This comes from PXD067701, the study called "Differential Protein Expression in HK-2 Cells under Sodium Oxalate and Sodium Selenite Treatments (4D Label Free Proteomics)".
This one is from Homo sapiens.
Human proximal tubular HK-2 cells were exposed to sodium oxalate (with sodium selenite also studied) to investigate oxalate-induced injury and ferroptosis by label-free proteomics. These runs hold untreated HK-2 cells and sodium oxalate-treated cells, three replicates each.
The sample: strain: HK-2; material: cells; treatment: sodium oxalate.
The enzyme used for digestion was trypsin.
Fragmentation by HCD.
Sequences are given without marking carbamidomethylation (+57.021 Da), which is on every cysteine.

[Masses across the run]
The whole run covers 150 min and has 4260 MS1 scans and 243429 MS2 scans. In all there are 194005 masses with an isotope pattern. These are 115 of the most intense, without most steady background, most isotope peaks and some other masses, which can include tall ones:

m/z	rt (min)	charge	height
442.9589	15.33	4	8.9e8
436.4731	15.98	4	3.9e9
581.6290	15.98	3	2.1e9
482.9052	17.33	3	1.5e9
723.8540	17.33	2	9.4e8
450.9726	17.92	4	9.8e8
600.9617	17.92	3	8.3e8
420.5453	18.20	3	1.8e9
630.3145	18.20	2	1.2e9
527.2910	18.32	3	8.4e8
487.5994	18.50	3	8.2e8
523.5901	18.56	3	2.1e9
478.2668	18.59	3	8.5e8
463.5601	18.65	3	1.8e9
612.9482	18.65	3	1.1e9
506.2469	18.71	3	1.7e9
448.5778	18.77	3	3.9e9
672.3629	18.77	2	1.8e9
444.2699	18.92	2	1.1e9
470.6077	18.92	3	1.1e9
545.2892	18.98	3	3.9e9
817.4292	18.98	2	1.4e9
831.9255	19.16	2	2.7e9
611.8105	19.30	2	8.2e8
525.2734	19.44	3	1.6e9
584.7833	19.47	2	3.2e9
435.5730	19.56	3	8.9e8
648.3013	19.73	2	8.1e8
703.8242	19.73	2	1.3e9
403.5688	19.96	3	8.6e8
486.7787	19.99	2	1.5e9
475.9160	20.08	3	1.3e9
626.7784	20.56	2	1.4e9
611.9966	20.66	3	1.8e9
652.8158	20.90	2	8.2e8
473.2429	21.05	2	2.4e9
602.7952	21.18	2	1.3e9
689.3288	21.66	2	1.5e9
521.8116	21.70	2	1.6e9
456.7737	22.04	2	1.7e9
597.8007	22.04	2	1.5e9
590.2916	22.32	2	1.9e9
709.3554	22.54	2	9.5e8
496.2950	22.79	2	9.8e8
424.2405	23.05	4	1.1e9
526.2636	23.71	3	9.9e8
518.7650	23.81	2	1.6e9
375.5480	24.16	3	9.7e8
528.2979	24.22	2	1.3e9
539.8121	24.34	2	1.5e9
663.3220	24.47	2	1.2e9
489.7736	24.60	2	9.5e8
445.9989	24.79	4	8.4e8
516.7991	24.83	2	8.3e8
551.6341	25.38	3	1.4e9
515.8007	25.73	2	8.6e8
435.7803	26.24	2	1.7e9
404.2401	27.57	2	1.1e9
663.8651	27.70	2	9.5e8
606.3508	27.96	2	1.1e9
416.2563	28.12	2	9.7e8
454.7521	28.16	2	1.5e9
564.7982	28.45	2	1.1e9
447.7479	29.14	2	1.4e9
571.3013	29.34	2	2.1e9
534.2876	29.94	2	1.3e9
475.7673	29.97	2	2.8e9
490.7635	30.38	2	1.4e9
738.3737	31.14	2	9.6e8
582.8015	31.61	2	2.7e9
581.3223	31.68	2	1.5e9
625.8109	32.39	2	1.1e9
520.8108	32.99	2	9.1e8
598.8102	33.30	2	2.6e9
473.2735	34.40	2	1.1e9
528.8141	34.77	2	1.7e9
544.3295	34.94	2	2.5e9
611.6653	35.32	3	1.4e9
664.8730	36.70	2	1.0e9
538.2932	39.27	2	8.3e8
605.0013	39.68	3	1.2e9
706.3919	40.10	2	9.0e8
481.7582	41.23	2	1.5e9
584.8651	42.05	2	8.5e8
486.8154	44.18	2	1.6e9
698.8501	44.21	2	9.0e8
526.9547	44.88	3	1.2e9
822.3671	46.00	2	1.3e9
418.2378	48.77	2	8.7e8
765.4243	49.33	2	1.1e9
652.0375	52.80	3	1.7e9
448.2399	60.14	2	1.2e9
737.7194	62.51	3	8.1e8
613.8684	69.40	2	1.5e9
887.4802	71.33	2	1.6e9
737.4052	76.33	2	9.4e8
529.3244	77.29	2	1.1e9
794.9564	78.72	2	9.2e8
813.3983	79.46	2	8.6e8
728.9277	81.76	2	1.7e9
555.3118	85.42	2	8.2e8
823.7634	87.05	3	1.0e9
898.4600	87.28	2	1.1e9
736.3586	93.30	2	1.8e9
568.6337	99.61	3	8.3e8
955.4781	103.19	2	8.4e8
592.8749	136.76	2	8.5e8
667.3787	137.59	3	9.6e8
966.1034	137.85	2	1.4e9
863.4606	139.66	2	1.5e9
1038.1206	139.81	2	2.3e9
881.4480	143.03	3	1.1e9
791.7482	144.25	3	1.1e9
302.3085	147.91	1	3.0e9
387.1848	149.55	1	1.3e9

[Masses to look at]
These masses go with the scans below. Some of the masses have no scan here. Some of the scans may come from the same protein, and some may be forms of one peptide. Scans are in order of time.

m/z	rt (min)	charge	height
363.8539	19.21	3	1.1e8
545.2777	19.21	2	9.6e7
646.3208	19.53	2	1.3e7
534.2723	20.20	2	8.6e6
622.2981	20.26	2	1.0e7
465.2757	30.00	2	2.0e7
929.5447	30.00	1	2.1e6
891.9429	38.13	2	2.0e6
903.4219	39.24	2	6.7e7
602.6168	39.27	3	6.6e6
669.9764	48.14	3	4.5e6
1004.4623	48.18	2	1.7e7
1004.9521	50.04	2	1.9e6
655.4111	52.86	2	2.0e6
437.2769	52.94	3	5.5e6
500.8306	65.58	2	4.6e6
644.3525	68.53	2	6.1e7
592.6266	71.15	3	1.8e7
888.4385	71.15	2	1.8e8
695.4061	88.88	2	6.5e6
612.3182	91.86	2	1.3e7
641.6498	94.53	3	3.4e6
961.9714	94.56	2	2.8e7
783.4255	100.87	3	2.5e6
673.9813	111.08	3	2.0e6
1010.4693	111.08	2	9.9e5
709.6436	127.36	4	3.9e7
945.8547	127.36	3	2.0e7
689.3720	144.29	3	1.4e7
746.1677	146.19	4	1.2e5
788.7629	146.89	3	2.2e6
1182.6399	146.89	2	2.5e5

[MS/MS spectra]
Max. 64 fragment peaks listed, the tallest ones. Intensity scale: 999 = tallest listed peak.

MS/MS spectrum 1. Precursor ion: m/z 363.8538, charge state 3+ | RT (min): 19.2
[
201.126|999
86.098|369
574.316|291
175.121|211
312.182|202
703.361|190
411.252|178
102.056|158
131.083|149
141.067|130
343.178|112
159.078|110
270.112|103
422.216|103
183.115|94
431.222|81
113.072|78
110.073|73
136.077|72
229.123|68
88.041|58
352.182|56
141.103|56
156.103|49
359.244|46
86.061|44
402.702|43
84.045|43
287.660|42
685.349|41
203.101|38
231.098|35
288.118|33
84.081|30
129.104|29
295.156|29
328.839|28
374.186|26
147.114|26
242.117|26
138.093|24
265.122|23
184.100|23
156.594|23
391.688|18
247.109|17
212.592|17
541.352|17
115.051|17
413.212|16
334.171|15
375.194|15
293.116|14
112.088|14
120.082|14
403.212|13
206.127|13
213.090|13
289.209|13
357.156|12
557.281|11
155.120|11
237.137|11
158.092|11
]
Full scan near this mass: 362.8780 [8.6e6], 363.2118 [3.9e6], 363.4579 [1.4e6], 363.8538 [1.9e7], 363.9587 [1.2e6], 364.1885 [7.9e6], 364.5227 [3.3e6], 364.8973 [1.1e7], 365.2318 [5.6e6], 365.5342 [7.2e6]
Best match: DLGTEYVHR - high, 99%
Peak annotations: 84.045 imm. E-H2O, 86.098 imm. L/I, 88.041 a1, 102.056 imm. E, 110.073 imm. H, 112.088 imm. R-NH3, 131.083 internal GT-CO, 136.077 imm. Y, 141.067 internal GT-H2O, 156.594 y2 2+, 158.092 y1-NH3, 159.078 internal GT, 175.121 y1, 201.126 a2, 206.127 y3 2+, 213.090 internal TE-H2O, 229.123 b2, 231.098 internal TE, 237.137 internal VH, 265.122 internal EY-CO, 287.660 y4 2+, 293.116 internal EY, 295.156 y2-NH3, 312.182 y2, 343.178 y5-H2O 2+, 352.182 y5 2+, 402.702 y6 2+, 411.252 y3, 422.216 y7-H2O 2+, 431.222 y7 2+, 557.281 y4-NH3, 574.316 y4, 685.349 y5-H2O, 703.361 y5

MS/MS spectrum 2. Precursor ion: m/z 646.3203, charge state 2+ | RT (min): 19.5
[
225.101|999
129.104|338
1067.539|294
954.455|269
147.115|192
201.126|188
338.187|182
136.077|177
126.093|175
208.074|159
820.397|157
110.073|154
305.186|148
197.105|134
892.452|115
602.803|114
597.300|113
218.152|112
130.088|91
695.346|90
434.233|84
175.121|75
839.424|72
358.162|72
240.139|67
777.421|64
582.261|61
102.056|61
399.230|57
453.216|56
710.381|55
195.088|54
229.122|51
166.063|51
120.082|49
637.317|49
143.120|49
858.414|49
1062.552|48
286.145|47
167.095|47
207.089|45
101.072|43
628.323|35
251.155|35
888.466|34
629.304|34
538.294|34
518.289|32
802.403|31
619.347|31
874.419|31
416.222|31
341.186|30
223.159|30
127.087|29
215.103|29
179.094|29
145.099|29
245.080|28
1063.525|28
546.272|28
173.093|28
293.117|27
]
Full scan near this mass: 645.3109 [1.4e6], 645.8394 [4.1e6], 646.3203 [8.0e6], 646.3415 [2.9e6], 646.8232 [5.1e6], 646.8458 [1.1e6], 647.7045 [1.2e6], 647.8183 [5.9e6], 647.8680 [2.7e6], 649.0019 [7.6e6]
Best match: SHIDELYESAK - high, 99%
Peak annotations: 102.056 imm. E, 110.073 imm. H, 129.104 y1-H2O, 130.088 y1-NH3, 136.077 imm. Y, 147.115 y1, 197.105 a2, 201.126 y2-NH3, 207.089 b2-H2O, 218.152 y2, 223.159 internal HI-CO, 225.101 b2, 229.122 internal ID, 245.080 internal DE, 251.155 internal HI, 293.117 internal YE, 305.186 y3, 338.187 b3, 416.222 y4-H2O, 434.233 y4, 453.216 b4, 582.261 b5, 597.300 y5, 602.803 y10 2+, 637.317 prec-H2O 2+, 695.346 b6, 710.381 y6, 839.424 y7, 858.414 b7, 954.455 y8, 1067.539 y9

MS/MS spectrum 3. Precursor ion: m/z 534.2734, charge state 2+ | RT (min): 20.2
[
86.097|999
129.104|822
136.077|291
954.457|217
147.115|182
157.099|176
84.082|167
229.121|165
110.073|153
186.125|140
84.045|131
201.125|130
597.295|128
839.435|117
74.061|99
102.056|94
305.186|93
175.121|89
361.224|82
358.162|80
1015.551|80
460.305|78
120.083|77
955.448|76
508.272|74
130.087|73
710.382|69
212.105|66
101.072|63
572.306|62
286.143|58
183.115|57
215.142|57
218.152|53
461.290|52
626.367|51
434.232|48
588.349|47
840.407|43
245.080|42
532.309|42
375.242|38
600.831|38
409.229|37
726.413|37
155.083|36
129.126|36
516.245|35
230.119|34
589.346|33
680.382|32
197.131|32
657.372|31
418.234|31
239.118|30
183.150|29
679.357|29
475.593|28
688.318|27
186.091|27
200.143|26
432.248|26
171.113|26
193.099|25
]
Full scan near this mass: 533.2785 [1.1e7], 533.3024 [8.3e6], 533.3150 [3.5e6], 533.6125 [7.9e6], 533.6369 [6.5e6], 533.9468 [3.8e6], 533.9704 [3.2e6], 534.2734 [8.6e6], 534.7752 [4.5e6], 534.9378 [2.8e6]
Relative to scan 2, the neutral mass is about 224.09 Da lighter. Recurring here: scan 2's y1, y2, y3, y4, y5, y6 and y8. Shifted by that mass: that scan's b4 to 229.121 (b2 here), b5 to 358.162 (b3 here).
Best match: IDELYESAK - high, 99%
Peak annotations: 84.045 imm. E-H2O, 84.082 imm. K-NH3, 86.097 imm. L/I, 102.056 imm. E, 129.104 y1-H2O, 130.087 y1-NH3, 136.077 imm. Y, 147.115 y1, 200.143 y2-H2O, 201.125 a2, 218.152 y2, 229.121 b2, 305.186 y3, 358.162 b3, 434.232 y4, 597.295 y5, 710.382 y6, 954.457 y8

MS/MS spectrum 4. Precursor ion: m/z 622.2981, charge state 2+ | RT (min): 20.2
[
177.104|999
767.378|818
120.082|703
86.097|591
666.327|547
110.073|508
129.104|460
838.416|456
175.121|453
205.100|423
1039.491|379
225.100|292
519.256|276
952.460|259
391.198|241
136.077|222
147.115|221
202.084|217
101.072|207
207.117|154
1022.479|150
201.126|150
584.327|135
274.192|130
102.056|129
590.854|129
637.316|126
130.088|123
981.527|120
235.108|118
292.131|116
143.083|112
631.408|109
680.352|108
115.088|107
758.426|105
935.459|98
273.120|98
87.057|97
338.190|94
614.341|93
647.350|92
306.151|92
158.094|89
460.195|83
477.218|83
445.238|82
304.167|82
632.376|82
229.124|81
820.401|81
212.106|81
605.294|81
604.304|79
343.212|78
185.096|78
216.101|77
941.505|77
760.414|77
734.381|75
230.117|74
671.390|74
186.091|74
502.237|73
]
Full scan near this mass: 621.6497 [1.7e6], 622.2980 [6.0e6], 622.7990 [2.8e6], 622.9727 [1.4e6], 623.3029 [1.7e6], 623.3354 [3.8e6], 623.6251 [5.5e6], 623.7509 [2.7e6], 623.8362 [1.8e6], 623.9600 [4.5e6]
Best match: GFSNATFQSER - high, 99%
Peak annotations: 87.057 imm. N, 101.072 imm. Q, 102.056 imm. E, 120.082 imm. F, 158.094 y1-NH3, 175.121 y1, 177.104 a2, 186.091 internal NA, 202.084 internal SN, 205.100 b2, 216.101 internal QS, 273.120 internal SNA, 292.131 b3, 304.167 y2, 391.198 y3, 477.218 b5, 502.237 y4-NH3, 519.256 y4, 666.327 y5, 767.378 y6, 820.401 y7-H2O, 838.416 y7, 952.460 y8, 1039.491 y9

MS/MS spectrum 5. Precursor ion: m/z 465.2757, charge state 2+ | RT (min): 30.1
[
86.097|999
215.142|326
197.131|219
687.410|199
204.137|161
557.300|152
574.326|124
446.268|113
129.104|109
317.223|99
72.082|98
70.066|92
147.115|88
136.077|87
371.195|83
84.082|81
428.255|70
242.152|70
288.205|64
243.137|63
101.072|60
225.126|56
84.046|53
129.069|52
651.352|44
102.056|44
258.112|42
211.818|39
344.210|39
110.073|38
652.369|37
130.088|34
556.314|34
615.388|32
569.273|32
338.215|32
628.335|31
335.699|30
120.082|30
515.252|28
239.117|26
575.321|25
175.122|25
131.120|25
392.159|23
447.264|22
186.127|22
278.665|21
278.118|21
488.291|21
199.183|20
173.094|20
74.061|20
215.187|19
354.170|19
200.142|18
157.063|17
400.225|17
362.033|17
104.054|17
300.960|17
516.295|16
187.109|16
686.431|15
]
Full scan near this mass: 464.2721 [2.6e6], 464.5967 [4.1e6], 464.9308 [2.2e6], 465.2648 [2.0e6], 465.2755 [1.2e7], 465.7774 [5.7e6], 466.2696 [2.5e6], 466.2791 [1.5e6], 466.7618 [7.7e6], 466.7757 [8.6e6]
Best match: EILQELGK - high, 99%
Peak annotations: 84.046 imm. E-H2O, 84.082 imm. K-NH3, 86.097 imm. L/I, 101.072 imm. Q, 102.056 a1, 129.104 y1-H2O, 130.088 y1-NH3, 147.115 y1, 186.127 y2-H2O, 187.109 y2-NH3, 204.137 y2, 215.142 a2, 225.126 b2-H2O, 242.152 internal LQ, 243.137 b2, 258.112 internal QE, 278.665 y5-H2O 2+, 317.223 y3, 335.699 y6-NH3 2+, 338.215 b3-H2O, 344.210 y6 2+, 371.195 internal LQE, 428.255 y4-H2O, 446.268 y4, 556.314 y5-H2O, 557.300 y5-NH3, 574.326 y5, 687.410 y6

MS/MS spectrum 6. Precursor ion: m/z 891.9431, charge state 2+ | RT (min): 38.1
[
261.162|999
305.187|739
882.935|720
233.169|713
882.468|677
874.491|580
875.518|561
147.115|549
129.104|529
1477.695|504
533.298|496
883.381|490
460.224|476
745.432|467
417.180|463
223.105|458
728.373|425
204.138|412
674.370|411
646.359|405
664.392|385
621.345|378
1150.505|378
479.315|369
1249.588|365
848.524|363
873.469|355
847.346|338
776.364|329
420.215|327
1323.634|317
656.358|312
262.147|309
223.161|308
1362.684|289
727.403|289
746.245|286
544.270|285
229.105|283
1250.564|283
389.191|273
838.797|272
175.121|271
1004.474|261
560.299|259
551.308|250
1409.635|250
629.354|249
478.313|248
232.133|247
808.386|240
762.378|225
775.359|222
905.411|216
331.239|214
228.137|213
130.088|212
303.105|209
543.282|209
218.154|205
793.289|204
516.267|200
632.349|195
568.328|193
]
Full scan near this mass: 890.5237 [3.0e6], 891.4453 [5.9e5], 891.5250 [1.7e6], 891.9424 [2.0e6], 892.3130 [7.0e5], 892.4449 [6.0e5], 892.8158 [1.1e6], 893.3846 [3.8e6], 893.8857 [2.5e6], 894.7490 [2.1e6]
Best match: EEFDRLDSSAVLDTGK as its M+1 isotope - fairly high, 90%
Peak annotations: 129.104 y1-H2O, 130.088 y1-NH3, 147.115 y1, 204.138 y2, 305.187 y3, 420.215 y4, 516.267 y5-NH3, 533.298 y5, 762.378 y14 2+, 882.935 prec-NH3 2+, 905.411 b7, 1150.505 b10, 1249.588 b11, 1362.684 b12, 1477.695 b13

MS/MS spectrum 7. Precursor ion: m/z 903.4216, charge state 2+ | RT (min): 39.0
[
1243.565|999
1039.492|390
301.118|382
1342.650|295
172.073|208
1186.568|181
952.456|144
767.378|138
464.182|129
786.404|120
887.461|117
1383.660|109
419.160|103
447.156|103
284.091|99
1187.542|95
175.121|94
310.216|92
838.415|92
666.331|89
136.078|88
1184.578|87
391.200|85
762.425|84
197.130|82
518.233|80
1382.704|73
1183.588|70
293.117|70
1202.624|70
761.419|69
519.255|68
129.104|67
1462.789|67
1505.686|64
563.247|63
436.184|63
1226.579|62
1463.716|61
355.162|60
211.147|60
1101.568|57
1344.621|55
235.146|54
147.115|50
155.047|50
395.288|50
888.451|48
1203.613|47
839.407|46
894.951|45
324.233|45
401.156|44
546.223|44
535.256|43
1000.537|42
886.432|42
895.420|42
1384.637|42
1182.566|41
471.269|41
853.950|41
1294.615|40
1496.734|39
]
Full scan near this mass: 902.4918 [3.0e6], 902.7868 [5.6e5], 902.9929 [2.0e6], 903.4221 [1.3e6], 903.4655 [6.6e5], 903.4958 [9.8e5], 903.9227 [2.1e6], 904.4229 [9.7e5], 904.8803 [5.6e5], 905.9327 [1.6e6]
Compared with scan 4, the neutral mass is about 562.25 Da heavier. Recurring here: scan 4's y1, y3, y4, y5, y6, y7, y8 and y9.
Best match: GNEYVGFSNATFQSER - high, 99%
Peak annotations: 136.078 imm. Y, 155.047 b2-NH3, 172.073 b2, 175.121 y1, 284.091 b3-NH3, 293.117 internal EY, 301.118 b3, 391.200 y3, 436.184 a4, 447.156 b4-NH3, 464.182 b4, 519.255 y4, 535.256 a5, 546.223 b5-NH3, 563.247 b5, 666.331 y5, 767.378 y6, 838.415 y7, 952.456 y8, 1039.492 y9, 1186.568 y10, 1243.565 y11, 1342.650 y12

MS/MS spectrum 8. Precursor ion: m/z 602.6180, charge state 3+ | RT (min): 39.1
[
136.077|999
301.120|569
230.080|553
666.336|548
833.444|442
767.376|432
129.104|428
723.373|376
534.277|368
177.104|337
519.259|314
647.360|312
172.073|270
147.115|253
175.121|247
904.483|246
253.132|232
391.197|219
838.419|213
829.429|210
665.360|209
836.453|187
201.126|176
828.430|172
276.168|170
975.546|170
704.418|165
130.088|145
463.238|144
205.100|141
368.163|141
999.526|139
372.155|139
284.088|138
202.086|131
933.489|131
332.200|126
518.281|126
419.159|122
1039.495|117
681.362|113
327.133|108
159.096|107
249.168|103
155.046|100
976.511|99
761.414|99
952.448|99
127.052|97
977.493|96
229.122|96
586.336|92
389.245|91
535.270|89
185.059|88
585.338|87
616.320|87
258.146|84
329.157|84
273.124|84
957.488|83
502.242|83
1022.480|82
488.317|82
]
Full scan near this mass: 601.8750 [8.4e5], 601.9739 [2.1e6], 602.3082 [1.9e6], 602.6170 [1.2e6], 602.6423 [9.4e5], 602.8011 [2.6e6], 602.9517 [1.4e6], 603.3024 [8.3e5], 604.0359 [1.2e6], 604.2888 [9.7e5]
The same neutral mass as scan 7, at another charge and at about the same time. Recurring here: that scan's y1, y3, y4, y5, y6, y7, y8 and y9.
Best match: GNEYVGFSNATFQSER - high, 99%
Peak annotations: 136.077 imm. Y, 155.046 b2-NH3, 172.073 b2, 175.121 y1, 273.124 a3, 284.088 b3-NH3, 301.120 b3, 391.197 y3, 519.259 y4, 666.336 y5, 767.376 y6, 838.419 y7, 952.448 y8, 1022.480 y9-NH3, 1039.495 y9

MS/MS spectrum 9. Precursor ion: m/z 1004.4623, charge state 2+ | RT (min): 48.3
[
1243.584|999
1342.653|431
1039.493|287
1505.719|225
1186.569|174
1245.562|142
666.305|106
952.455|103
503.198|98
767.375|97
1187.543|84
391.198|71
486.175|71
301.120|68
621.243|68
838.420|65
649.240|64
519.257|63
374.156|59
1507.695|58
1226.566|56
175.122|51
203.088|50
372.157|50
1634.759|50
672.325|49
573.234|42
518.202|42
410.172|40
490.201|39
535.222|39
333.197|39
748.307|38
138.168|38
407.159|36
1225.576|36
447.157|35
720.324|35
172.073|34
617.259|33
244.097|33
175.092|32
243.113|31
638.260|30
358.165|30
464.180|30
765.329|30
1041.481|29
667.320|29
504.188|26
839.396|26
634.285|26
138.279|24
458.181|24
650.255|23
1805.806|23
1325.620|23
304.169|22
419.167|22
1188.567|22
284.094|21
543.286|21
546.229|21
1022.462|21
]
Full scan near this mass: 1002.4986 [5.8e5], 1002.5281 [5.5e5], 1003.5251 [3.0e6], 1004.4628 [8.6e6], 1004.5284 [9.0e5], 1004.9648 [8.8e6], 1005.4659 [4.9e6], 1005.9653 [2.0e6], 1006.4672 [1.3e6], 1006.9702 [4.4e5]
Compared with scan 8, the neutral mass is about 202.08 Da heavier. Shared peaks include that scan's y1, y3, y4, y6, y7, y8 and y9. Moved by the same mass: that scan's b2 to 374.156 (b4 here), b3 to 503.198 (b5 here).
Best match: MAGNEYVGFSNATFQSER - high, 99%
Peak annotations: 172.073 internal GN, 175.092 a2, 175.122 y1, 203.088 b2, 243.113 internal AGN, 244.097 internal NE, 301.120 internal GNE, 304.169 y2, 372.157 internal AGNE, 374.156 b4, 391.198 y3, 407.159 internal NEY, 464.180 internal GNEY, 486.175 b5-NH3, 503.198 b5, 519.257 y4, 649.240 b6-NH3, 748.307 b7-NH3, 765.329 b7, 767.375 y6, 838.420 y7, 952.455 y8, 1022.462 y9-NH3, 1039.493 y9, 1186.569 y10, 1225.576 y11-H2O, 1226.566 y11-NH3, 1243.584 y11, 1325.620 y12-NH3, 1342.653 y12, 1505.719 y13, 1634.759 y14, 1805.806 y16

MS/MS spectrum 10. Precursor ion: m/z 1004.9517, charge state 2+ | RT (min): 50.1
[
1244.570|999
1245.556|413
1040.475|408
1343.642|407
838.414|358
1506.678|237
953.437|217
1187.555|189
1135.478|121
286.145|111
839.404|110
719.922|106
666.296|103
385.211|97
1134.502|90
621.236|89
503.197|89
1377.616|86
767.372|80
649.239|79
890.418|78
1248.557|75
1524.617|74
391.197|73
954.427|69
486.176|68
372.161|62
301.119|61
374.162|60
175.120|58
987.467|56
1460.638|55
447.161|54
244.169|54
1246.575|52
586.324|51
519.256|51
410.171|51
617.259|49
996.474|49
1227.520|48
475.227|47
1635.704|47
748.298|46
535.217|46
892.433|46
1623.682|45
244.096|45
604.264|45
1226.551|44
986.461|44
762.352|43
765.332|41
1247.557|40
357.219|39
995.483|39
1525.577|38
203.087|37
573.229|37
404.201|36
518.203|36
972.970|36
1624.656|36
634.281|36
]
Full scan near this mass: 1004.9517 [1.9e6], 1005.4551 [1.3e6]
Against scan 9, this peptide measures about 0.98 Da heavier. Shared peaks include that scan's b2, b5, b7, y1, y3, y4, y6 and y7. Shifted by that mass: that scan's y8 to 953.437, y9 to 1040.475, y10 to 1187.555, y11 to 1244.570, y12 to 1343.642.
Best match: MAGNEYVGFSN(deam)ATFQSER - high, 99%
Peak annotations: 175.120 y1, 203.087 b2, 244.096 internal NE, 301.119 internal GNE, 391.197 y3, 486.176 b5-NH3, 503.197 b5, 519.256 y4, 649.239 b6-NH3, 748.298 b7-NH3, 765.332 b7, 767.372 y6, 838.414 y7, 953.437 y8, 1040.475 y9, 1187.555 y10, 1226.551 y11-H2O, 1227.520 y11-NH3, 1244.570 y11, 1343.642 y12, 1506.678 y13

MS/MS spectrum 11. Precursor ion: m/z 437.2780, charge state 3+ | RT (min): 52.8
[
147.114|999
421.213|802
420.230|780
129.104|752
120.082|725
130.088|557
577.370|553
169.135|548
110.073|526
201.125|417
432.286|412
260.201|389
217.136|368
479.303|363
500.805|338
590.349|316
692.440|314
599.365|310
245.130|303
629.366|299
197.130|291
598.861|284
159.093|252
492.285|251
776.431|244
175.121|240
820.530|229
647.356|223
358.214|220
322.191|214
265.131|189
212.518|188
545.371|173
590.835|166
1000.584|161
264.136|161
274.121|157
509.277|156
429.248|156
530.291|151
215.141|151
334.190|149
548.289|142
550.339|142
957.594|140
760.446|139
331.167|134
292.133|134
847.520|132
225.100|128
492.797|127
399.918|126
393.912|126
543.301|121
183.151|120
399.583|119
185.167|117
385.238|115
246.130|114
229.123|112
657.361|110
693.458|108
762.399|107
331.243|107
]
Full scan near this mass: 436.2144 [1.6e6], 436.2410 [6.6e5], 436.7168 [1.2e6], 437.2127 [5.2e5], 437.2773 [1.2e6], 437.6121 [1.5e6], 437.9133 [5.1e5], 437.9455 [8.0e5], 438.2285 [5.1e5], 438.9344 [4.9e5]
Best match: no peptide assigned

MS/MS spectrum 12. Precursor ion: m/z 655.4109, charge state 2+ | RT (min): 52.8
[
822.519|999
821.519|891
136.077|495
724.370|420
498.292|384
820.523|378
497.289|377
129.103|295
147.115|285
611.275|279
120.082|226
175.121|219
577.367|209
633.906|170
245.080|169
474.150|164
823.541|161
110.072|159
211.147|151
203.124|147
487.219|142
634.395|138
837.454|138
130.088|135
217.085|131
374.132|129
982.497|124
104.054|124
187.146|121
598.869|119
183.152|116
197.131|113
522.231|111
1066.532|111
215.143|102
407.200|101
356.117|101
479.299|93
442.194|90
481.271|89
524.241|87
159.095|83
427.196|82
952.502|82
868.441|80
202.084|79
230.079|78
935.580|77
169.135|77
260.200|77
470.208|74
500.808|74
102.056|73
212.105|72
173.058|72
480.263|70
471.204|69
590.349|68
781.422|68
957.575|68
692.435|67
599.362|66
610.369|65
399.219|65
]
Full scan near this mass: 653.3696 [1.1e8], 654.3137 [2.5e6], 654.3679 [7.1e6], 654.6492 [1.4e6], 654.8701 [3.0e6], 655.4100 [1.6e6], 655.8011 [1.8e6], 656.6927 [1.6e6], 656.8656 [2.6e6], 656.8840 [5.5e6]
Best match: none found

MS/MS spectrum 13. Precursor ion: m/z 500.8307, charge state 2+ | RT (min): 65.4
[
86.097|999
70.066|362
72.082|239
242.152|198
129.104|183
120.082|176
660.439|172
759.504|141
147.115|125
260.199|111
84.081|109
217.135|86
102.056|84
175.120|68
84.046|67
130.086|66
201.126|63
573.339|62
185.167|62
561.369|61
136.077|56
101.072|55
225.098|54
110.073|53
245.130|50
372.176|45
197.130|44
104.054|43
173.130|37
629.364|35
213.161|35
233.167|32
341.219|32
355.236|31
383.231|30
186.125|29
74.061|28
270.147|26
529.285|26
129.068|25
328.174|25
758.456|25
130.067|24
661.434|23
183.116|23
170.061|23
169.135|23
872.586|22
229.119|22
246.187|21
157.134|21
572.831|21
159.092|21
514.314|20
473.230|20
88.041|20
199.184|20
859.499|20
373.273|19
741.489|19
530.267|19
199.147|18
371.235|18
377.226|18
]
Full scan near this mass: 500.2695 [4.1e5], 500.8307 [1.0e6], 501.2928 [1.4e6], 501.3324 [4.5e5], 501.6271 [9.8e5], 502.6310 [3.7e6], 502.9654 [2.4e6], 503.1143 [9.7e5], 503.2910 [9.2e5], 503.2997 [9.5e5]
Best match: GAIVVTSLIK - high, 99%
Peak annotations: 72.082 imm. V, 74.061 imm. T, 84.081 imm. K-NH3, 86.097 imm. L/I, 101.072 a2, 129.068 b2, 129.104 y1-H2O, 130.086 y1-NH3, 147.115 y1, 173.130 internal VT-CO, 183.116 internal VT-H2O, 185.167 internal IV-CO, 199.147 internal VV, 201.126 internal VT, 213.161 internal IV, 242.152 b3, 260.199 y2, 341.219 b4, 561.369 y5, 660.439 y6, 741.489 y7-H2O, 759.504 y7, 872.586 y8

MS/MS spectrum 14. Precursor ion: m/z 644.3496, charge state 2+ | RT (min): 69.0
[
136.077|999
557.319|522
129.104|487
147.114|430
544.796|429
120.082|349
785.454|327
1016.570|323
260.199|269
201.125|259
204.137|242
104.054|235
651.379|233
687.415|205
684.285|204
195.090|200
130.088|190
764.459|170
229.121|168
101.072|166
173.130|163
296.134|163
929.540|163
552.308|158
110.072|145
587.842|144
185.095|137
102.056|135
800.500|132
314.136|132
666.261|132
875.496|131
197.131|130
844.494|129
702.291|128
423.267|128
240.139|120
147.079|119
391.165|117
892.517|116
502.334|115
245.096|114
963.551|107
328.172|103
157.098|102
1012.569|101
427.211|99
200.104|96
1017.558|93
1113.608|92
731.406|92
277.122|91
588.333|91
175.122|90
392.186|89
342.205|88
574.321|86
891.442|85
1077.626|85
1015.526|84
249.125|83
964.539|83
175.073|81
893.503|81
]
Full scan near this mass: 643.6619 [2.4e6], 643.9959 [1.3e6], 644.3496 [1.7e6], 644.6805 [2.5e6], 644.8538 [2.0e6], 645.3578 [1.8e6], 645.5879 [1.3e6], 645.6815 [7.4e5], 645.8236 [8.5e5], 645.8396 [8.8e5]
Relative to scan 5, the neutral mass is about 358.15 Da heavier. Recurring here: that scan's y1, y2, y5 and y6.
Best match: SSPSEILQELGK - high, 99%
Peak annotations: 101.072 imm. Q, 102.056 imm. E, 129.104 y1-H2O, 130.088 y1-NH3, 147.079 a2, 147.114 y1, 175.073 b2, 204.137 y2, 314.136 internal PSE, 557.319 y10 2+, 574.321 y5, 687.415 y6, 800.500 y7, 929.540 y8, 1016.570 y9, 1113.608 y10

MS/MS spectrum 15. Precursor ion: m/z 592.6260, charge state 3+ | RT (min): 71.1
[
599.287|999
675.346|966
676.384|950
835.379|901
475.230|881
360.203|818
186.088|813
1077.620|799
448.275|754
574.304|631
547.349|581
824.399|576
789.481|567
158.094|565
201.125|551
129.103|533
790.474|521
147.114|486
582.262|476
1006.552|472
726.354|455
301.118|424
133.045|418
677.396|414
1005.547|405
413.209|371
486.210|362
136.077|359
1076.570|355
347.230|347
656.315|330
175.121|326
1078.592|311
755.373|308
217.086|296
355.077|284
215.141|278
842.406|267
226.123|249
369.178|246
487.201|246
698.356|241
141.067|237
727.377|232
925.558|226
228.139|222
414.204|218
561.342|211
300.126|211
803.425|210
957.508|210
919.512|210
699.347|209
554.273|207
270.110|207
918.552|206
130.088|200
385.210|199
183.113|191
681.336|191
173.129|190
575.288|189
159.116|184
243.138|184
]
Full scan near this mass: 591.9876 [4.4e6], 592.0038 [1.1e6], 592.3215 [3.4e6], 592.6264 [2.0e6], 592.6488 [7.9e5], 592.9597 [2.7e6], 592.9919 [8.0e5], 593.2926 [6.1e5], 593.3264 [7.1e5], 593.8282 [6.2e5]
Best match: SPDLWGVSVCTVDGQR - high, 99%
Peak annotations: 133.045 imm. C(cam), 158.094 y1-NH3, 175.121 y1, 300.126 b3, 301.118 internal DGQ, 360.203 y3, 385.210 a4, 413.209 b4, 475.230 y4, 574.304 y5, 599.287 b5, 656.315 b6, 675.346 y6, 755.373 b7, 824.399 b8-H2O, 835.379 y7, 842.406 b8

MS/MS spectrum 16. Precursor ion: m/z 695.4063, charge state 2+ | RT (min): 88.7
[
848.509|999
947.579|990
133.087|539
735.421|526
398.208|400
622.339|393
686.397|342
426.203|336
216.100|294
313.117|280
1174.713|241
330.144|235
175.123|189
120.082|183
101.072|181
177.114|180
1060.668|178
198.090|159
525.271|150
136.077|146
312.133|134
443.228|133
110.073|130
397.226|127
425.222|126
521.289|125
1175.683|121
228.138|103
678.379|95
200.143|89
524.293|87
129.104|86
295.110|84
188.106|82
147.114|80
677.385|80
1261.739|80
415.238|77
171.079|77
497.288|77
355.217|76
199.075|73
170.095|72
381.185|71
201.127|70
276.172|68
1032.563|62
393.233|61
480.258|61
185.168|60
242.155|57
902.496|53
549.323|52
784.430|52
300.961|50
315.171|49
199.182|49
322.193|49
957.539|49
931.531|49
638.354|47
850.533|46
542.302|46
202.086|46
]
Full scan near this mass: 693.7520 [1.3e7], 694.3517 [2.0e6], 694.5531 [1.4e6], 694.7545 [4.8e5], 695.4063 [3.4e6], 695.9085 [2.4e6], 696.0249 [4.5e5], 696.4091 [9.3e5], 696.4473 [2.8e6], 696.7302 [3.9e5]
Best match: QSNIVLLTQAFR - high, 99%
Peak annotations: 101.072 a1, 120.082 imm. F, 175.123 y1, 188.106 a2, 198.090 b2-H2O, 199.075 b2-NH3, 200.143 internal NI-CO, 202.086 internal SN, 216.100 b2, 228.138 internal NI, 312.133 b3-H2O, 313.117 b3-NH3, 315.171 internal SNI, 322.193 y2, 330.144 b3, 393.233 y3, 415.238 a4, 425.222 b4-H2O, 426.203 b4-NH3, 443.228 b4, 521.289 y4, 524.293 b5-H2O, 525.271 b5-NH3, 542.302 b5, 622.339 y5, 638.354 b6-NH3, 686.397 prec-H2O 2+, 735.421 y6, 848.509 y7, 947.579 y8, 1060.668 y9, 1174.713 y10, 1261.739 y11

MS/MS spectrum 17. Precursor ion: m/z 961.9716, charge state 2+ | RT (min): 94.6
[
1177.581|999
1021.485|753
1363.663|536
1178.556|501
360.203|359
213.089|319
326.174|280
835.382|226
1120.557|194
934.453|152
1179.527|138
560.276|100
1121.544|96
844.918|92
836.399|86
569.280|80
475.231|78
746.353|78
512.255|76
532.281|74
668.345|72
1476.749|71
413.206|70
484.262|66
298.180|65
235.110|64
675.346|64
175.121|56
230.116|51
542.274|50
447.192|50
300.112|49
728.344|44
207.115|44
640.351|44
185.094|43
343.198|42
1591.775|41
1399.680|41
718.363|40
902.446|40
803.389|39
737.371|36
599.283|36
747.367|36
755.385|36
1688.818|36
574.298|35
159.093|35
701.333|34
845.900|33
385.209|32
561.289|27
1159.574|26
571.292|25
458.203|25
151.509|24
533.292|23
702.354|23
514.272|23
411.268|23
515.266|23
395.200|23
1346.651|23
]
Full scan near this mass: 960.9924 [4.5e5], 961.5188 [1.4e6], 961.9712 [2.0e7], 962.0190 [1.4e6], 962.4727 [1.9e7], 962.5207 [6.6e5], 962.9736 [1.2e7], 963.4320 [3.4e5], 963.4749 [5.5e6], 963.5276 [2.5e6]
Relative to scan 15, this peptide measures about 147.07 Da heavier. Shared peaks include that scan's y1, y3, y4, y5, y6 and y7. Shifted by that mass: that scan's b3 to 447.192 (b4 here), b4 to 560.276 (b5 here), b5 to 746.353 (b6 here), b6 to 803.389 (b7 here), b7 to 902.446 (b8 here).
Best match: FSPDLWGVSVCTVDGQR - high, 99%
Peak annotations: 159.093 imm. W, 175.121 y1, 185.094 internal SP, 207.115 a2, 213.089 internal PD, 235.110 b2, 326.174 internal PDL, 360.203 y3, 413.206 internal SPDL, 447.192 b4, 458.203 y4-NH3, 475.231 y4, 512.255 internal PDLW, 532.281 a5, 542.274 b5-H2O, 560.276 b5, 569.280 internal PDLWG, 574.298 y5, 668.345 internal PDLWGV, 675.346 y6, 718.363 a6, 728.344 b6-H2O, 746.353 b6, 803.389 b7, 835.382 y7, 836.399 y15-NH3 2+, 844.918 y15 2+, 902.446 b8, 934.453 y8, 1021.485 y9, 1120.557 y10, 1159.574 y11-H2O, 1177.581 y11, 1346.651 y12-NH3, 1363.663 y12, 1476.749 y13, 1591.775 y14, 1688.818 y15

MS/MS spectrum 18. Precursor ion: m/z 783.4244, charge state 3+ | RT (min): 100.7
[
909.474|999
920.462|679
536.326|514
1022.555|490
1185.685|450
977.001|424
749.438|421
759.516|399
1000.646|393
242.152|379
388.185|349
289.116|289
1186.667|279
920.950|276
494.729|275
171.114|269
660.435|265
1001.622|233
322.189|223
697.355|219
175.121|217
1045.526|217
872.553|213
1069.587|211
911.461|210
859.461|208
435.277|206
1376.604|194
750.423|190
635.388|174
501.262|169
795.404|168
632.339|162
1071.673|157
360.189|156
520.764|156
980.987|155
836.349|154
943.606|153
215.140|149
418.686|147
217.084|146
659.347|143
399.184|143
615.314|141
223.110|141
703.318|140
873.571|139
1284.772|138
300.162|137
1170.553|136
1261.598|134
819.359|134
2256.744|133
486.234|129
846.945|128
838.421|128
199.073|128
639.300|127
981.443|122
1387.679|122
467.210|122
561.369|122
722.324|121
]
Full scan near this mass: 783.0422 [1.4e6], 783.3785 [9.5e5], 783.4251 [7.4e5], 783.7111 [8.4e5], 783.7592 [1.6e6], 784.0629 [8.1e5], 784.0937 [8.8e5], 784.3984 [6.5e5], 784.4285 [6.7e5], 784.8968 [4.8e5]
Compared with scan 13, this peptide measures about 1347.60 Da heavier. Shared peaks include scan 13's y5, y6 and y7.
Best match: EDDKPHNPMVNAGAIVVTSLIK - fairly high, 90%
Peak annotations: 217.084 a2, 418.686 b7 2+, 467.210 b8 2+, 561.369 y5, 660.435 y6, 703.318 b13 2+, 722.324 b6, 759.516 y7, 836.349 b7, 943.606 y9, 1000.646 y10, 1071.673 y11, 1284.772 y13

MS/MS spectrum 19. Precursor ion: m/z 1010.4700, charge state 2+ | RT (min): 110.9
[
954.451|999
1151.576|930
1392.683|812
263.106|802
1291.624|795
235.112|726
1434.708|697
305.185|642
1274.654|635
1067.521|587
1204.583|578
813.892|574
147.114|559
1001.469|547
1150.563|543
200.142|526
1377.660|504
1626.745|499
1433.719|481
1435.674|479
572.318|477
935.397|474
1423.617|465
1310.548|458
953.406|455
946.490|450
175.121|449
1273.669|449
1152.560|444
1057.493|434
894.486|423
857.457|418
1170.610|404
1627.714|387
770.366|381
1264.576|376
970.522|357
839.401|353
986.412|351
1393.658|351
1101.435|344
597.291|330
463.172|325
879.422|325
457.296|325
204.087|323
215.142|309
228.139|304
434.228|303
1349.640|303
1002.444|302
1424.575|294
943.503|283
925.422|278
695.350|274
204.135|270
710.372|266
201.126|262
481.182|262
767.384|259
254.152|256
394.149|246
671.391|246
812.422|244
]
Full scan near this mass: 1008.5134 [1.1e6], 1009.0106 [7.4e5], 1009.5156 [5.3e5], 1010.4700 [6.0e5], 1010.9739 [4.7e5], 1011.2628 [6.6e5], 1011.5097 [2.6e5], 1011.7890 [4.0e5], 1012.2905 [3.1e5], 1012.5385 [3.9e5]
Relative to scan 2, this peptide measures about 728.30 Da heavier. Shared peaks include scan 2's y1, y3, y4, y5, y6, y8 and y9. Shifted by that mass: that scan's b2 to 953.406 (b8 here), b5 to 1310.548 (b11 here), b6 to 1423.617 (b12 here).
Best match: DFMSFTSHIDELYESAK - high, 99%
Peak annotations: 147.114 y1, 200.142 y2-H2O, 201.126 y2-NH3, 235.112 a2, 263.106 b2, 305.185 y3, 394.149 b3, 434.228 y4, 463.172 b4-H2O, 481.182 b4, 597.291 y5, 710.372 y6, 770.366 y13 2+, 813.892 y14 2+, 839.401 y7, 879.422 y15 2+, 935.397 b8-H2O, 953.406 b8, 954.451 y8, 1001.469 prec-H2O 2+, 1067.521 y9, 1204.583 y10, 1291.624 y11, 1310.548 b11, 1392.683 y12, 1423.617 b12, 1626.745 y14

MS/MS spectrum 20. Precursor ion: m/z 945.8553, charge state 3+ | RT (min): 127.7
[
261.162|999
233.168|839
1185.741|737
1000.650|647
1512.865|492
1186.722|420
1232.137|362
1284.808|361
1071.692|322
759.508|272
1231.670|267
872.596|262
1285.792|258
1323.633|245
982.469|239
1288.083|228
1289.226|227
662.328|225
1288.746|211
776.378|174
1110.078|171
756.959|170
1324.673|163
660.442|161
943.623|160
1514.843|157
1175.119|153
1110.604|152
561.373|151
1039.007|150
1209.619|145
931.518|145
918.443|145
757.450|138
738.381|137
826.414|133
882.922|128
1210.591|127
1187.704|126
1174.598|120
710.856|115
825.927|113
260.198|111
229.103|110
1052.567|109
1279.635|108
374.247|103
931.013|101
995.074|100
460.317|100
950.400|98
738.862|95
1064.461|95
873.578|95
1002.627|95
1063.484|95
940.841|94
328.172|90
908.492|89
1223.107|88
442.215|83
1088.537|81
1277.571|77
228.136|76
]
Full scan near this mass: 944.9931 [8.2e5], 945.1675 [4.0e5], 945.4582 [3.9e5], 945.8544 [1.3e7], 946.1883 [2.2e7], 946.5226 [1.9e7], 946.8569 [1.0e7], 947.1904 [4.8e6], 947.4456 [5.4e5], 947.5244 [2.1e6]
Relative to scan 18, the neutral mass is about 487.29 Da heavier. The peaks in common include that scan's y5, y6, y7, y9, y10 and y11. Shifted by that mass, divided by the ion's charge: scan 18's b6 to 1209.619 (b10 here), b7 to 1323.633 (b11 here), b7 2+ to 662.328 (b11 2+ here), b8 2+ to 710.856 (b12 2+ here).
Best match: LFLNEDDKPHNPMVNAGAIVVTSLIK - high, 99%
Peak annotations: 228.136 internal LN, 229.103 internal PM, 233.168 a2, 260.198 y2, 261.162 b2, 328.172 internal PMV, 374.247 b3, 442.215 internal NPMV, 460.317 y4, 561.373 y5, 660.442 y6, 662.328 b11 2+, 710.856 b12 2+, 756.959 y15 2+, 759.508 y7, 776.378 b13 2+, 872.596 y8, 882.922 b15 2+, 918.443 b16 2+, 931.013 y18 2+, 931.518 y18 2+ M+1, 943.623 y9, 982.469 b18 2+, 995.074 y19 2+, 1000.650 y10, 1039.007 b19 2+, 1052.567 y20 2+, 1071.692 y11, 1088.537 b20 2+, 1110.078 y21 2+, 1174.598 y22 2+, 1185.741 y12, 1209.619 b10, 1223.107 b23-H2O 2+, 1231.670 y23 2+, 1232.137 b23 2+, 1279.635 b24-H2O 2+, 1284.808 y13, 1323.633 b11, 1512.865 y15

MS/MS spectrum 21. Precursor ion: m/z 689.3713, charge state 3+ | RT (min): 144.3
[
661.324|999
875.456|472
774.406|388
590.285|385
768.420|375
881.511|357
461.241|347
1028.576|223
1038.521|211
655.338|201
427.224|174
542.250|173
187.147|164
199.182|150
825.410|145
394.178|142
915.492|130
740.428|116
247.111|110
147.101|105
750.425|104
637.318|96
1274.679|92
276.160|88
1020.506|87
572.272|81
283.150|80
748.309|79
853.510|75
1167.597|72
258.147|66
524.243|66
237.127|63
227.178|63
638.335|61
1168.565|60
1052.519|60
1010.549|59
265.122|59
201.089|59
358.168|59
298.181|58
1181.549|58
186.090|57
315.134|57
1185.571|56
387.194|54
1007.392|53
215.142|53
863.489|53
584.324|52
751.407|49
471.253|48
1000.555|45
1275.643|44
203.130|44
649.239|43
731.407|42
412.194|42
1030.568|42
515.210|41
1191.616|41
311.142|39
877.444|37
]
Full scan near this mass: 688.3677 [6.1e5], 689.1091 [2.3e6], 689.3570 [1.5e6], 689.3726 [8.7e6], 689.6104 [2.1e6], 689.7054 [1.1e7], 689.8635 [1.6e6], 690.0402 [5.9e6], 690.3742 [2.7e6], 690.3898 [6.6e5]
Best match: LPSLEDLLFYTIAEGQEK - high, 99%
Peak annotations: 186.090 internal GQ, 187.147 internal TI-CO, 199.182 internal LL-CO, 201.089 internal AE, 215.142 internal TI, 227.178 internal LL, 237.127 internal YT-CO, 247.111 internal YT-H2O, 258.147 y2-H2O, 265.122 internal YT, 276.160 y2, 298.181 b3, 311.142 internal FY, 315.134 internal EGQ, 387.194 y3-NH3, 394.178 internal FYT-H2O, 412.194 internal FYT, 427.224 internal PSLE, 461.241 y4, 471.253 internal LEDL, 542.250 internal PSLED, 572.272 y5-H2O, 590.285 y5, 637.318 b6-H2O, 655.338 b6, 661.324 y6, 740.428 a7, 768.420 b7, 774.406 y7, 853.510 a8, 863.489 b8-H2O, 875.456 y8, 881.511 b8, 1020.506 y9-H2O, 1028.576 b9, 1038.521 y9, 1167.597 y10-H2O, 1168.565 y10-NH3, 1274.679 b11-H2O

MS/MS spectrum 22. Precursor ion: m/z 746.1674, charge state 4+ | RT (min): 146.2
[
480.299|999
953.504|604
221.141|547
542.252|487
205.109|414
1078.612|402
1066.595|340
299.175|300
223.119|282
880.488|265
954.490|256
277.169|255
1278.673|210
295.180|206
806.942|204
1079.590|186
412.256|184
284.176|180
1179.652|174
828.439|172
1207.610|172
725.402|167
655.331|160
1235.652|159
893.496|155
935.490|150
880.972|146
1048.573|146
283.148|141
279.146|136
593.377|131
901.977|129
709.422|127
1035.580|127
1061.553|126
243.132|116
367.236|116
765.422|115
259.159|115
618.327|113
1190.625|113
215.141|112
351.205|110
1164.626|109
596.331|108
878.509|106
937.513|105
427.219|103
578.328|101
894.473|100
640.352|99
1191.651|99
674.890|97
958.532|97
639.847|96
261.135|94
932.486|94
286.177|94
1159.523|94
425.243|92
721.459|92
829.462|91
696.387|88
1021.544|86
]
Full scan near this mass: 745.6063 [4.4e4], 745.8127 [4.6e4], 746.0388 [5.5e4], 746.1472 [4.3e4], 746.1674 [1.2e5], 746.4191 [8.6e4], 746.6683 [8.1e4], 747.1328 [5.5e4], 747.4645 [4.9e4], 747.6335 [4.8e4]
Best match: unassigned

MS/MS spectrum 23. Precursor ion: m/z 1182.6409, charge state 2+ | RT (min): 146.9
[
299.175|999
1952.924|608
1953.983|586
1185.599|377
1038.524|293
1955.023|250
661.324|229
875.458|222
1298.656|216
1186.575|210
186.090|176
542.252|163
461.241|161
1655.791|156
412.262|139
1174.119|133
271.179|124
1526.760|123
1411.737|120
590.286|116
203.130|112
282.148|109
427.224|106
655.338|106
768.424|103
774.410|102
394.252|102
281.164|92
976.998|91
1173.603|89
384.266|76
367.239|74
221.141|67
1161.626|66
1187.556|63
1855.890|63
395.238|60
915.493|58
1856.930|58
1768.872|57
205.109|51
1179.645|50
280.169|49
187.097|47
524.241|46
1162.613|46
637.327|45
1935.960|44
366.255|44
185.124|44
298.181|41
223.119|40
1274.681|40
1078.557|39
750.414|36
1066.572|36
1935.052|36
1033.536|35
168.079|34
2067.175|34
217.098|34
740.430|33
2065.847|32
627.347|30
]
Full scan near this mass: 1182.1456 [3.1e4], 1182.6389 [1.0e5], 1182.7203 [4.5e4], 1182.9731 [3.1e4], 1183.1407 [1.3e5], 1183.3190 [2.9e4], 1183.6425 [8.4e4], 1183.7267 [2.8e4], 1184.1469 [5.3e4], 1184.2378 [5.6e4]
Relative to scan 21, this peptide measures about 298.18 Da heavier. The peaks in common include that scan's y4, y5, y6, y7, y8 and y9. Shifted by that mass: that scan's b7 to 1066.572 (b10 here).
Best match: QGLLPSLEDLLFYTIAEGQEK - high, 99%
Peak annotations: 168.079 b2-H2O, 186.090 b2, 271.179 a3, 280.169 internal LPS-H2O, 281.164 b3-H2O, 282.148 b3-NH3, 298.181 internal LPS, 299.175 b3, 384.266 a4, 394.252 b4-H2O, 395.238 b4-NH3, 412.262 b4, 427.224 internal PSLE, 461.241 y4, 542.252 internal PSLED, 590.286 y5, 655.338 internal PSLEDL, 661.324 y6, 774.410 y7, 875.458 y8, 976.998 y17 2+, 1033.536 y18 2+, 1038.524 y9, 1066.572 b10, 1162.613 b11-NH3, 1173.603 prec-H2O 2+, 1174.119 prec-NH3 2+, 1179.645 b11, 1185.599 y10, 1298.656 y11, 1411.737 y12, 1526.760 y13, 1655.791 y14, 1768.872 y15, 1935.960 y17-NH3

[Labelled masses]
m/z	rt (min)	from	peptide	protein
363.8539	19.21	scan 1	DLGTEYVHR	GLS
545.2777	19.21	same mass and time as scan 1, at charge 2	DLGTEYVHR	GLS
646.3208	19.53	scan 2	SHIDELYESAK	GLS
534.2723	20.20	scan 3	IDELYESAK	GLS
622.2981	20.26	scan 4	GFSNATFQSER	GLS
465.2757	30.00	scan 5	EILQELGK	GLS
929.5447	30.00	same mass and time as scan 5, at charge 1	EILQELGK	GLS
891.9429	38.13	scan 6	EEFDRLDSSAVLDTGK as its M+1 isotope	LRPPRC
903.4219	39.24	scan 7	GNEYVGFSNATFQSER	GLS
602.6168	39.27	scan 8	GNEYVGFSNATFQSER	GLS
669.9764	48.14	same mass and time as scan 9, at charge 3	MAGNEYVGFSNATFQSER	GLS
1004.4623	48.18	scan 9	MAGNEYVGFSNATFQSER	GLS
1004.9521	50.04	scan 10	MAGNEYVGFSN(deam)ATFQSER	GLS
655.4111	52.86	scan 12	unlabelled	-
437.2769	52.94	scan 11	unlabelled	-
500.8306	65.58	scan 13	GAIVVTSLIK	GLS
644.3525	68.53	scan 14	SSPSEILQELGK	GLS
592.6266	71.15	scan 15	SPDLWGVSVCTVDGQR	GLS
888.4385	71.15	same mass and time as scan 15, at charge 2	SPDLWGVSVCTVDGQR	GLS
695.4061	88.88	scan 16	QSNIVLLTQAFR	GLS
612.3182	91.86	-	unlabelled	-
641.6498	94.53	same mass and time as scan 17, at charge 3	FSPDLWGVSVCTVDGQR	GLS
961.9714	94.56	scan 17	FSPDLWGVSVCTVDGQR	GLS
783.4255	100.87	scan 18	EDDKPHNPMVNAGAIVVTSLIK	GLS
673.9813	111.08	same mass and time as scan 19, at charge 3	DFMSFTSHIDELYESAK	GLS
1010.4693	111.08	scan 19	DFMSFTSHIDELYESAK	GLS
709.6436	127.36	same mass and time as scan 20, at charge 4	LFLNEDDKPHNPMVNAGAIVVTSLIK	GLS
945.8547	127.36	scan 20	LFLNEDDKPHNPMVNAGAIVVTSLIK	GLS
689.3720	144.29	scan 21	LPSLEDLLFYTIAEGQEK	GLS
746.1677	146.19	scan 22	unlabelled	-
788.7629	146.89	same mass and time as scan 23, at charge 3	QGLLPSLEDLLFYTIAEGQEK	GLS
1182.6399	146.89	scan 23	QGLLPSLEDLLFYTIAEGQEK	GLS

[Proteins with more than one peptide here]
- Scans 1, 2, 3, 4, 5, 7, 8, 9, 10, 13, 14, 15, 16, 17, 18, 19, 20, 21 and 23: 17 peptides of Glutaminase kidney isoform, mitochondrial (GLS, O94925). These scans cover residues 74-85, 133-153, 205-216, 223-239, 256-272, 299-307, 321-346 and 365-382 of its 669 residues.